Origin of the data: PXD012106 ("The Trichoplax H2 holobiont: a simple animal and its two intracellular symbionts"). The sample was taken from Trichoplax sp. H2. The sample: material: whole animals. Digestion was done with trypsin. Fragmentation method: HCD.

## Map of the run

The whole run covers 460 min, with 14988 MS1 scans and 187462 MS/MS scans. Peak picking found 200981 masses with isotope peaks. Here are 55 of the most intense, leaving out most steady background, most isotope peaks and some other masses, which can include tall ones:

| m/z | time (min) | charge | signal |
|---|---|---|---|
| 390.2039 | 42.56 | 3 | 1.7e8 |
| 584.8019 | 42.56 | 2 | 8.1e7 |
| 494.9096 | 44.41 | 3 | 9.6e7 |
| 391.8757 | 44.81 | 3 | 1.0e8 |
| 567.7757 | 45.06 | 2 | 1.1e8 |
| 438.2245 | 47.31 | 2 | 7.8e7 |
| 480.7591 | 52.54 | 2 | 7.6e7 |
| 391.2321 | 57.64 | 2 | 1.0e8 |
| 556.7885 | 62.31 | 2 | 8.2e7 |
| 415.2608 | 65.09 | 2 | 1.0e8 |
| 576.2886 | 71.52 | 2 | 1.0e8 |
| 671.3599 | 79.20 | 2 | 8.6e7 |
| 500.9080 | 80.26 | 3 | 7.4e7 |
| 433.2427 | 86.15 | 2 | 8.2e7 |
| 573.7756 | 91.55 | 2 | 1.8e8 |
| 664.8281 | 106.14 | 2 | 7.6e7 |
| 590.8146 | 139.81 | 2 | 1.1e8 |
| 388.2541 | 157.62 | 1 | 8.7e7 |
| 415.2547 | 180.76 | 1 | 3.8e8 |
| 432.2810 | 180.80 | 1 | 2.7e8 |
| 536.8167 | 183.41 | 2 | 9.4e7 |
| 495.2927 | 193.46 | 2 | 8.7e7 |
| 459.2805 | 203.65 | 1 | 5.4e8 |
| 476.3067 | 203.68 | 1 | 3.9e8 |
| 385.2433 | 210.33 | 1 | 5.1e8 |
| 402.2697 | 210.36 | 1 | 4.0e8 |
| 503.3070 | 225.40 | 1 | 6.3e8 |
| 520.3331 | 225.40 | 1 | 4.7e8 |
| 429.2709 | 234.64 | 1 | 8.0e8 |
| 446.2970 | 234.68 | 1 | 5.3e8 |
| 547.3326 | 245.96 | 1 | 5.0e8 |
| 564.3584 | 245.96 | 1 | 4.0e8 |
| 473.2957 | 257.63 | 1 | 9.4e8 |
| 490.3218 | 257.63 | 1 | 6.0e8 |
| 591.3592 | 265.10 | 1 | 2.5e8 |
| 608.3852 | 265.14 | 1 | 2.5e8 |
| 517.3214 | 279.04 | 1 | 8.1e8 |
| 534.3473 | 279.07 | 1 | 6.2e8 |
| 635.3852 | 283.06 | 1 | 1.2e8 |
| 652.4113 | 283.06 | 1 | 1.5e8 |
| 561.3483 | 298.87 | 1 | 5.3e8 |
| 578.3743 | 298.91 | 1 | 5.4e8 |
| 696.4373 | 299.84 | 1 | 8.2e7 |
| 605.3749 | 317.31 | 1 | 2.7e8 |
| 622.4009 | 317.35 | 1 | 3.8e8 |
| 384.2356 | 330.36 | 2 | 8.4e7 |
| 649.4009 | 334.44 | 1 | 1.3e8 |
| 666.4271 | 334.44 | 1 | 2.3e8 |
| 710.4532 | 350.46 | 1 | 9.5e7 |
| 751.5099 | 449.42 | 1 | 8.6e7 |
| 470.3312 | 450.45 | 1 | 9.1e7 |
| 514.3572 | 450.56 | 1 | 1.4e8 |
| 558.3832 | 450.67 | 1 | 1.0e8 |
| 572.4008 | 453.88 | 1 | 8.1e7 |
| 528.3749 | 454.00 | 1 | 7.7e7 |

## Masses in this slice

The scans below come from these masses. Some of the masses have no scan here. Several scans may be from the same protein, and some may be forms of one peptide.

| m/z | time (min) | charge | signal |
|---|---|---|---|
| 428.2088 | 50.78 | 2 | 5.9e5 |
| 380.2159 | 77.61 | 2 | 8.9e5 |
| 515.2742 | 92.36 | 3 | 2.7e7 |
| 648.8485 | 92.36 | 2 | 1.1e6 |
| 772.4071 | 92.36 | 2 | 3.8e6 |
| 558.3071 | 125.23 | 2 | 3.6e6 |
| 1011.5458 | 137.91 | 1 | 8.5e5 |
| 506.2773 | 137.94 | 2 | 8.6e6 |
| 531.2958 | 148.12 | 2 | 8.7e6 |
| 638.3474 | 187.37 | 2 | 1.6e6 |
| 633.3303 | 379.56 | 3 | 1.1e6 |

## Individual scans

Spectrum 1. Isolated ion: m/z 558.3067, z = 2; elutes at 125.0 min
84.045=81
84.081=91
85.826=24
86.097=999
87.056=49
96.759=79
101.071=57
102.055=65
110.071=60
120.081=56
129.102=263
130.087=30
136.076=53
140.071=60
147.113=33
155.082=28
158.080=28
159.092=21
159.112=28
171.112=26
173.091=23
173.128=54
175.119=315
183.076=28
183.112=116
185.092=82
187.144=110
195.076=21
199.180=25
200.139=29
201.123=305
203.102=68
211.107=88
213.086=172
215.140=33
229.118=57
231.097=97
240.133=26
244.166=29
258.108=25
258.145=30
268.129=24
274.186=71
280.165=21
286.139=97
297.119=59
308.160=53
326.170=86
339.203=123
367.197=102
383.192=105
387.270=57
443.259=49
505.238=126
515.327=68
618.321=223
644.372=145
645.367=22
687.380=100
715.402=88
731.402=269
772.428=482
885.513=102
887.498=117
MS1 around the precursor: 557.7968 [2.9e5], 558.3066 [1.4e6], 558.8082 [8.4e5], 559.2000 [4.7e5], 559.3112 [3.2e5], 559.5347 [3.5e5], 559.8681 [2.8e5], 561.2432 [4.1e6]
Suggested sequence: ETIGAEQLVR
Match confidence: high
Protein: Sodium/potassium-transporting ATPase subunit alpha (TRIADDRAFT_63163, B3RIH3, Trichoplax adhaerens)
Fragment annotation: 86.097 L/I immonium, 772.428 y7, 175.119 y1, 213.086 b2-H2O, 644.372 y5, 187.144 internal TI-CO, 383.192 b4-H2O, 885.513 y8, 231.097 b2, 715.402 y6, 326.170 b3-H2O, 84.045 E-H2O immonium, 274.186 y2, 203.102 a2, 515.327 y4, 102.055 a1, 387.270 y3, 101.071 Q immonium, 443.259 y8++, 215.140 internal TI, 171.112 internal IG, 258.108 internal EQ

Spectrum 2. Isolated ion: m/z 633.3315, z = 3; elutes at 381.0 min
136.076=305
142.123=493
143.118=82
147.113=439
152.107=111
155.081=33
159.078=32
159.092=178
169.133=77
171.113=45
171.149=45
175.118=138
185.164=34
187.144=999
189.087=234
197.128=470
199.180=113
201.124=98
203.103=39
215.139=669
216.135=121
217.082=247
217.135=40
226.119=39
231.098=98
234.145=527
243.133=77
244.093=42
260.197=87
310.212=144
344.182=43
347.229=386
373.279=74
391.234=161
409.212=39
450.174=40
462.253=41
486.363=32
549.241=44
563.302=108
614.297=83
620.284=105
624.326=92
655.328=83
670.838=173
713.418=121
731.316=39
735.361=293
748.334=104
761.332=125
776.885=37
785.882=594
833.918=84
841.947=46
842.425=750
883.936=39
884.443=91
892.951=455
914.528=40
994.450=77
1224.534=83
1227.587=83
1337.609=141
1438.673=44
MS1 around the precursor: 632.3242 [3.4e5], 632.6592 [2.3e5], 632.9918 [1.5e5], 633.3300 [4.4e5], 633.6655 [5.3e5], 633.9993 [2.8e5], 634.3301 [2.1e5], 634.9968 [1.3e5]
Suggested sequence: ITLTELSERYETDLSK
Match confidence: high
Protein: Sodium/potassium-transporting ATPase subunit alpha (TRIADDRAFT_63163, B3RIH3, Trichoplax adhaerens)
Fragment annotation: 187.144 a2, 842.425 y14++, 215.139 b2, 785.882 y13++, 234.145 y2, 197.128 b2-H2O, 892.951 y15++, 147.113 y1, 347.229 y3, 136.076 Y immonium, 735.361 y12++, 217.082 internal SE, 189.087 internal SE-CO, 670.838 y11++, 310.212 b3-H2O, 216.135 y2-H2O, 563.302 y5, 231.098 internal TE, 201.124 internal LS, 884.443 y15-NH3++, 833.918 y14-NH3++, 614.297 y10++, 1227.587 y10, 243.133 internal EL, 344.182 internal LTE, 462.253 y4, 883.936 y15-H2O++, 203.103 internal TE-CO, 776.885 y13-H2O++

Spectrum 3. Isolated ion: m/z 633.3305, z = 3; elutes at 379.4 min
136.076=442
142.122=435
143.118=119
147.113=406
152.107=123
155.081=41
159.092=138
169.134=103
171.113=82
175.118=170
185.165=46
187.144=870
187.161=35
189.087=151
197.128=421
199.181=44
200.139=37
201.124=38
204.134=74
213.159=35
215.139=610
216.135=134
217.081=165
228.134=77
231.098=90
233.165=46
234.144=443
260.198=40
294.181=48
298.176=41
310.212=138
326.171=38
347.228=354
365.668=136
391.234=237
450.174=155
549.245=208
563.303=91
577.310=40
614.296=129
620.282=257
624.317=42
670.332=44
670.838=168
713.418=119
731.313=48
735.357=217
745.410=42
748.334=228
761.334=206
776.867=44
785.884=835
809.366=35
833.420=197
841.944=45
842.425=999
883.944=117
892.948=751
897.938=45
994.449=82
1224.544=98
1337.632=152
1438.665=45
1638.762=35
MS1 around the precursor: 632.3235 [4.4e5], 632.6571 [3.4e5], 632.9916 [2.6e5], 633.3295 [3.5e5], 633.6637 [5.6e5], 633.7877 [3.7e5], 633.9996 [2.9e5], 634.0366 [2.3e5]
The same precursor as scan 2, but 2 min earlier. Recurring here: scan 2's y3, y5, y10++, y11++, y12++, y13++, y14++ and y15++.
Suggested sequence: ITLTELSERYETDLSK
Match confidence: high
Protein: Sodium/potassium-transporting ATPase subunit alpha (TRIADDRAFT_63163, B3RIH3, Trichoplax adhaerens)
Fragment annotation: 842.425 y14++, 187.144 a2, 785.884 y13++, 892.948 y15++, 215.139 b2, 234.144 y2, 136.076 Y immonium, 197.128 b2-H2O, 147.113 y1, 347.228 y3, 735.357 y12++, 833.420 y14-H2O++, 670.838 y11++, 217.081 internal SE, 189.087 internal SE-CO, 310.212 b3-H2O, 216.135 y2-H2O, 614.296 y10++, 883.944 y15-H2O++, 563.303 y5, 231.098 internal TE, 201.124 internal LS

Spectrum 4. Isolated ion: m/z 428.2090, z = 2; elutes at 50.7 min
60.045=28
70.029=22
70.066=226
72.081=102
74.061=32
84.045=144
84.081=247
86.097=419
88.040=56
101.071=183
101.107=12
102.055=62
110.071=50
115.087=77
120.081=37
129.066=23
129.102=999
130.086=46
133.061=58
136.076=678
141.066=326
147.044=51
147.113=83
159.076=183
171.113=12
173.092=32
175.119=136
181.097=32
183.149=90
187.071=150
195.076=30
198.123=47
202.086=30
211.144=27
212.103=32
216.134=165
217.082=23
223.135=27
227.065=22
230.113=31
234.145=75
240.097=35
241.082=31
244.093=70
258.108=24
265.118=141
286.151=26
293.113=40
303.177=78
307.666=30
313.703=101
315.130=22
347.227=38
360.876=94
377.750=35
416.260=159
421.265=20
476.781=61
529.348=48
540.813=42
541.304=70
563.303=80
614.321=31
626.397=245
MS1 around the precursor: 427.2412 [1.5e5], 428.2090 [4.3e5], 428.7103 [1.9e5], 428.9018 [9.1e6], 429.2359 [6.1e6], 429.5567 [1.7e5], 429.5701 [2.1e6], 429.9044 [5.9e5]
Compared with scan 3, the neutral mass is about 1042.57 Da lighter. Shared peaks include that scan's y1, y2, y3 and y5.
Suggested sequence: YETDLSK
Match confidence: fairly high
Protein: Sodium/potassium-transporting ATPase subunit alpha (TRIADDRAFT_63163, B3RIH3, Trichoplax adhaerens)
Fragment annotation: 129.102 y1-H2O, 136.076 Y immonium, 86.097 L/I immonium, 84.081 K-NH3 immonium, 216.134 y2-H2O, 84.045 E-H2O immonium, 265.118 a2, 147.113 y1, 563.303 y5, 234.145 y2, 102.055 E immonium, 88.040 D immonium, 130.086 y1-NH3, 293.113 b2, 347.227 y3, 74.061 T immonium, 60.045 S immonium, 101.107 K immonium
Probable co-eluting peptide: ADQESKPILQR, charge 3, m/z 428.90; its peaks: 175.119 y1, 187.071 b2, 303.177 y2, 315.130 b3, 416.260 y3, 529.348 y4, 626.397 y5

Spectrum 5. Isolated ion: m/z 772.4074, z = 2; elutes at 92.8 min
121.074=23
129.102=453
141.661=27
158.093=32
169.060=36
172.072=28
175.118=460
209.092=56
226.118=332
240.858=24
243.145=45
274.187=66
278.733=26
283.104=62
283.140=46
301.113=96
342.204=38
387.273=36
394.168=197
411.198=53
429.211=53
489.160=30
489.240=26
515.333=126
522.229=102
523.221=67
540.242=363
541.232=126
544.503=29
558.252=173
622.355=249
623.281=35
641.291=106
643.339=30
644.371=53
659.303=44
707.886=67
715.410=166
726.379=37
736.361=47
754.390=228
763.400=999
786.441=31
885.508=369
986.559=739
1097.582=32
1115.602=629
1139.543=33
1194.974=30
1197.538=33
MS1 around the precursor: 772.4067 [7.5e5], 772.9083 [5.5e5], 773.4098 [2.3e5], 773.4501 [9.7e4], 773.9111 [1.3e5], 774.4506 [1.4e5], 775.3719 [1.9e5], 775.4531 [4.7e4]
Relative to scan 1, this peptide measures about 428.20 Da heavier. Shared peaks include scan 1's y1, y2, y3, y4, y5, y6 and y8. Moved by the same mass: that scan's b2 to 659.303 (b6 here).
Suggested sequence: EGNKETIGAEQLVR
Match confidence: high
Protein: Sodium/potassium-transporting ATPase subunit alpha (TRIADDRAFT_63163, B3RIH3, Trichoplax adhaerens)
Fragment annotation: 763.400 precursor-H2O++, 986.559 y9, 1115.602 y10, 175.118 y1, 885.508 y8, 540.242 b5-H2O, 622.355 y11++, 558.252 b5, 715.410 y6, 515.333 y4, 541.232 b5-NH3, 641.291 b6-H2O, 301.113 b3, 707.886 y13++, 274.187 y2, 283.104 b3-H2O, 644.371 y5, 411.198 b4-H2O, 429.211 b4, 243.145 internal NK, 659.303 b6, 169.060 b2-H2O, 387.273 y3, 1139.543 b11-H2O, 158.093 y1-NH3, 1097.582 y10-H2O, 172.072 internal GN

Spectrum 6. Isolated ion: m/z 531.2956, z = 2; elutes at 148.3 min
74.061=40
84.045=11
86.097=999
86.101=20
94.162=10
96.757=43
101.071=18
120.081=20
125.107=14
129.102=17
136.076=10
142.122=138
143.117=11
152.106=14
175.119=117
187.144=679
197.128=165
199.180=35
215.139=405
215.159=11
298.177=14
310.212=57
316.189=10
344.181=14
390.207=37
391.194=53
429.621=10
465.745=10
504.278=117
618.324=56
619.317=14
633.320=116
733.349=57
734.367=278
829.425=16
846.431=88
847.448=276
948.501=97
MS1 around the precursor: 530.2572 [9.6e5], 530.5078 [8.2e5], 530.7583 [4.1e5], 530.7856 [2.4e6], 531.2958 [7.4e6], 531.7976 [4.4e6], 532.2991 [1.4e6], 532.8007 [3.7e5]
Suggested sequence: ITLTELSER
Match confidence: high
Protein: Sodium/potassium-transporting ATPase subunit alpha (TRIADDRAFT_63163, B3RIH3, Trichoplax adhaerens)
Fragment annotation: 86.097 L/I immonium, 187.144 a2, 215.139 b2, 734.367 y6, 847.448 y7, 197.128 b2-H2O, 175.119 y1, 504.278 y4, 633.320 y5, 948.501 y8, 310.212 b3-H2O, 391.194 y3, 74.061 T immonium, 298.177 internal TLT-H2O, 344.181 internal LTE, 84.045 E-H2O immonium, 316.189 internal TLT, 465.745 y8-H2O++
Probable co-eluting peptide: TLLDIDNTR, charge 2, m/z 530.79; its peaks: 390.207 y3, 618.324 y5, 733.349 y6, 846.431 y7

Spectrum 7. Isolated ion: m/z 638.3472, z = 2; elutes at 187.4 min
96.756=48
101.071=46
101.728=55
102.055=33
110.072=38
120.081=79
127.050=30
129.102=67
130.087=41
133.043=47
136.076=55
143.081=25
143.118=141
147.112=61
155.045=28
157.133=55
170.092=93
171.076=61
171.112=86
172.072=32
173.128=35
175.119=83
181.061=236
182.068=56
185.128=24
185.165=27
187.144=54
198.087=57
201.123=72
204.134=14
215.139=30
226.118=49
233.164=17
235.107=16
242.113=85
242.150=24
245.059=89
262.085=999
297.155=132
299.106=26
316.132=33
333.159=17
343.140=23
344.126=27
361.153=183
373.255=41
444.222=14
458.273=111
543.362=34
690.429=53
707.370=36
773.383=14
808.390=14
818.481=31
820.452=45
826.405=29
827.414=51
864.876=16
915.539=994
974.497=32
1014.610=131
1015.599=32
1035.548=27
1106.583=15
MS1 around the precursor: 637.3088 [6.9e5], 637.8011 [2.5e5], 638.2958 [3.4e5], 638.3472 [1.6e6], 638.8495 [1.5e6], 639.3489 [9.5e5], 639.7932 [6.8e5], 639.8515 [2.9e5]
Suggested sequence: NM(+15.99)VPQFAVVVR
Match confidence: high
Protein: Sodium/potassium-transporting ATPase subunit alpha (TRIADDRAFT_63163, B3RIH3, Trichoplax adhaerens)
Fragment annotation: 262.085 b2, 915.539 y8, 361.153 b3, 143.118 internal AV-CO, 297.155 b3-CH4SO, 1014.610 y9, 458.273 y8++, 245.059 b2-NH3, 171.112 internal AV, 175.119 y1, 120.081 F immonium, 198.087 b2-CH4SO, 690.429 y6, 226.118 internal PQ, 101.071 Q immonium, 373.255 y3, 543.362 y5, 818.481 y7, 344.126 b3-NH3, 343.140 b3-H2O, 333.159 a3, 444.222 internal PQFA

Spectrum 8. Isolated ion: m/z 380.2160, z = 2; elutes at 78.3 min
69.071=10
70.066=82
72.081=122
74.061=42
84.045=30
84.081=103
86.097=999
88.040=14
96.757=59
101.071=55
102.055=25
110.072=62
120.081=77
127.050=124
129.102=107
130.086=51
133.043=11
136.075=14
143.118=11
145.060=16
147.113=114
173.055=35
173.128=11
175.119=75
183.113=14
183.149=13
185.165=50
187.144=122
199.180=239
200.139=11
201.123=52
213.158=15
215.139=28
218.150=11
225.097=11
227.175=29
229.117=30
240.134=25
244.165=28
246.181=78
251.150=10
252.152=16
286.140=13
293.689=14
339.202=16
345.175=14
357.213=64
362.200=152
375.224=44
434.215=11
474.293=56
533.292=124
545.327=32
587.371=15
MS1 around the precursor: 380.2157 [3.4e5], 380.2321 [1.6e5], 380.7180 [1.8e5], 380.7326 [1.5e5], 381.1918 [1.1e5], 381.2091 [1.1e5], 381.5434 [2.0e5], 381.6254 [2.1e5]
Suggested sequence: GDLVEVK
Match confidence: high
Protein: Sodium/potassium-transporting ATPase subunit alpha (TRIADDRAFT_63163, B3RIH3, Trichoplax adhaerens)
Fragment annotation: 86.097 L/I immonium, 72.081 V immonium, 147.113 y1, 129.102 y1-H2O, 84.081 K-NH3 immonium, 246.181 y2, 357.213 y3-H2O, 474.293 y4, 201.123 internal DL-CO, 130.086 y1-NH3, 185.165 internal LV-CO, 375.224 y3, 173.055 b2, 229.117 internal DL, 84.045 E-H2O immonium, 102.055 E immonium, 145.060 a2, 587.371 y5, 213.158 internal LV, 88.040 D immonium, 286.140 b3

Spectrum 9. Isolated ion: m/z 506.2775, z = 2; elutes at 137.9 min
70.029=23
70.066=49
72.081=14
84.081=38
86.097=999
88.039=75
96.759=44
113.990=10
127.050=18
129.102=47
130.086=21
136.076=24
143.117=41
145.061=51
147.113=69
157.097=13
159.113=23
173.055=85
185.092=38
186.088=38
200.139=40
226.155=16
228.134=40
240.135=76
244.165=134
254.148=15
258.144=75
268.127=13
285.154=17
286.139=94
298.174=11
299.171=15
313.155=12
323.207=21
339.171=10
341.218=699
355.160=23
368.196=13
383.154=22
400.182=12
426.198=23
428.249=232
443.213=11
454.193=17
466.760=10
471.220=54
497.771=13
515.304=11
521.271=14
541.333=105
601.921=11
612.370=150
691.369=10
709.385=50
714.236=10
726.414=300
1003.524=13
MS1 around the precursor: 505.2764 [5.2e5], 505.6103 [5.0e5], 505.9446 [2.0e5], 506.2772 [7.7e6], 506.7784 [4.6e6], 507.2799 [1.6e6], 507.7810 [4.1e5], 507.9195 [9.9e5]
Suggested sequence: DGLNALSPPK
Match confidence: high
Protein: Sodium/potassium-transporting ATPase subunit alpha (TRIADDRAFT_63163, B3RIH3, Trichoplax adhaerens)
Fragment annotation: 86.097 L/I immonium, 341.218 y3, 726.414 y7, 428.249 y4, 612.370 y6, 244.165 y2, 541.333 y5, 286.139 b3, 173.055 b2, 258.144 a3, 88.039 a1, 147.113 y1, 471.220 b5, 145.061 a2, 709.385 y7-NH3, 70.066 P immonium, 129.102 y1-H2O, 200.139 internal LN-CO, 228.134 internal LN, 186.088 internal NA, 84.081 K-NH3 immonium, 185.092 internal SP, 383.154 b4-NH3, 323.207 y3-H2O, 130.086 y1-NH3, 285.154 internal GLN, 454.193 b5-NH3, 226.155 y2-H2O, 299.171 internal LNA, 157.097 internal SP-CO, 268.127 b3-H2O, 400.182 b4, 298.174 y6-NH3++

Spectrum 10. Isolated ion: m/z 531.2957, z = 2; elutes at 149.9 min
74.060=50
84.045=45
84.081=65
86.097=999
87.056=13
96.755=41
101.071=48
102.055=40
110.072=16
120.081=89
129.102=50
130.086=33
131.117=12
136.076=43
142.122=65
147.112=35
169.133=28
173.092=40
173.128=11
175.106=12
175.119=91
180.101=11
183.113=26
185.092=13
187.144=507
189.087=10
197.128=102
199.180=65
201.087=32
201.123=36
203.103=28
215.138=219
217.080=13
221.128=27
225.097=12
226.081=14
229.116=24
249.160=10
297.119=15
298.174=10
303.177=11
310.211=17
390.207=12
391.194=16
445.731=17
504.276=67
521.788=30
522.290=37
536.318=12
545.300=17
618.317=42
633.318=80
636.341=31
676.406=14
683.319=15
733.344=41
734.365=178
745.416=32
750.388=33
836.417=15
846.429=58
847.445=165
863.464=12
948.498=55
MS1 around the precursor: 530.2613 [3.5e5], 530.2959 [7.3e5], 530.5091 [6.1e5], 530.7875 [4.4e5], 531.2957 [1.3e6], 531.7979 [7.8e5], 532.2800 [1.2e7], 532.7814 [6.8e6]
Same precursor as scan 6, but 2 min later. Recurring here: scan 6's b2, y1, y3, y4, y5, y6, y7 and y8.
Suggested sequence: ITLTELSER
Match confidence: high
Protein: Sodium/potassium-transporting ATPase subunit alpha (TRIADDRAFT_63163, B3RIH3, Trichoplax adhaerens)
Fragment annotation: 86.097 L/I immonium, 187.144 a2, 215.138 b2, 734.365 y6, 847.445 y7, 197.128 b2-H2O, 175.119 y1, 633.318 y5, 504.276 y4, 948.498 y8, 74.060 T immonium, 84.045 E-H2O immonium, 102.055 E immonium, 522.290 precursor-H2O++, 201.123 internal LS, 183.113 internal LS-H2O, 310.211 b3-H2O, 391.194 y3, 217.080 internal SE, 173.128 internal LS-CO, 189.087 internal SE-CO

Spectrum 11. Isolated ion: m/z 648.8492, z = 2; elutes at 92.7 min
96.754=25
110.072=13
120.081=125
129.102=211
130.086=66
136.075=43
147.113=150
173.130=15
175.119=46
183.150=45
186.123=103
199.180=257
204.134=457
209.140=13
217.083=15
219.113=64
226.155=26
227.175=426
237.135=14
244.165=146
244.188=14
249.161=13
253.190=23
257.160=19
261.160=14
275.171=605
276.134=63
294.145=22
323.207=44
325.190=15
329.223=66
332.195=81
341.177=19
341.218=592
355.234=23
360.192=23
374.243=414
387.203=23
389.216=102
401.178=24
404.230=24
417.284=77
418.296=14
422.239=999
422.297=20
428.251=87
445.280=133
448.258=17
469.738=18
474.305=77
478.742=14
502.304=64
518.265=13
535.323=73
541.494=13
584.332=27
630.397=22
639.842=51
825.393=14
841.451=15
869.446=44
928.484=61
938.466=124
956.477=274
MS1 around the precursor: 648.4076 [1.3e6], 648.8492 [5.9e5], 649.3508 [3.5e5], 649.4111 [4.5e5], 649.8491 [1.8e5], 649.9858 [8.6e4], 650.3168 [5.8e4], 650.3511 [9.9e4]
Against scan 9, this peptide measures about 285.14 Da heavier. Shared peaks include that scan's y1, y2, y3 and y4.
Suggested sequence: ERDGLNALSPPK
Match confidence: high
Protein: Sodium/potassium-transporting ATPase subunit alpha (TRIADDRAFT_63163, B3RIH3, Trichoplax adhaerens)
Fragment annotation: 341.218 y3, 956.477 b9, 129.102 y1-H2O, 147.113 y1, 244.165 y2, 938.466 b9-H2O, 428.251 y4, 130.086 y1-NH3, 928.484 a9, 639.842 precursor-H2O++, 323.207 y3-H2O, 869.446 b8, 584.332 y11++, 226.155 y2-H2O, 401.178 b3, 469.738 b9-H2O++, 841.451 a8, 478.742 b9++, 518.265 b10-H2O++

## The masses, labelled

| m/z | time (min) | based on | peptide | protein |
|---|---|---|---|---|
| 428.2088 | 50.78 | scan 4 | YETDLSK | Sodium/potassium-transporting ATPase subunit alpha (B3RIH3) |
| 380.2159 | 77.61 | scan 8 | GDLVEVK | Sodium/potassium-transporting ATPase subunit alpha (B3RIH3) |
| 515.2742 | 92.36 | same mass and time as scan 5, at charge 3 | EGNKETIGAEQLVR | Sodium/potassium-transporting ATPase subunit alpha (B3RIH3) |
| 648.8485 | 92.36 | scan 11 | ERDGLNALSPPK | Sodium/potassium-transporting ATPase subunit alpha (B3RIH3) |
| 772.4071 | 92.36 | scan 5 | EGNKETIGAEQLVR | Sodium/potassium-transporting ATPase subunit alpha (B3RIH3) |
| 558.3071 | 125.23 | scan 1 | ETIGAEQLVR | Sodium/potassium-transporting ATPase subunit alpha (B3RIH3) |
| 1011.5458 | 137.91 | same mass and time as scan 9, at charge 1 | DGLNALSPPK | Sodium/potassium-transporting ATPase subunit alpha (B3RIH3) |
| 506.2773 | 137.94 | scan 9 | DGLNALSPPK | Sodium/potassium-transporting ATPase subunit alpha (B3RIH3) |
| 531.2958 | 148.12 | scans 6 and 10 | ITLTELSER | Sodium/potassium-transporting ATPase subunit alpha (B3RIH3) |
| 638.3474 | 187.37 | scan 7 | NM(+15.99)VPQFAVVVR | Sodium/potassium-transporting ATPase subunit alpha (B3RIH3) |
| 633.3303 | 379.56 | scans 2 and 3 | ITLTELSERYETDLSK | Sodium/potassium-transporting ATPase subunit alpha (B3RIH3) |

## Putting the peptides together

- Scans 1, 2, 3, 4, 5, 6, 7, 8, 9, 10 and 11: 9 peptides of Sodium/potassium-transporting ATPase subunit alpha (TRIADDRAFT_63163, B3RIH3, Trichoplax adhaerens). These scans cover residues 15-30, 42-53 and 132-163 of its 991 residues.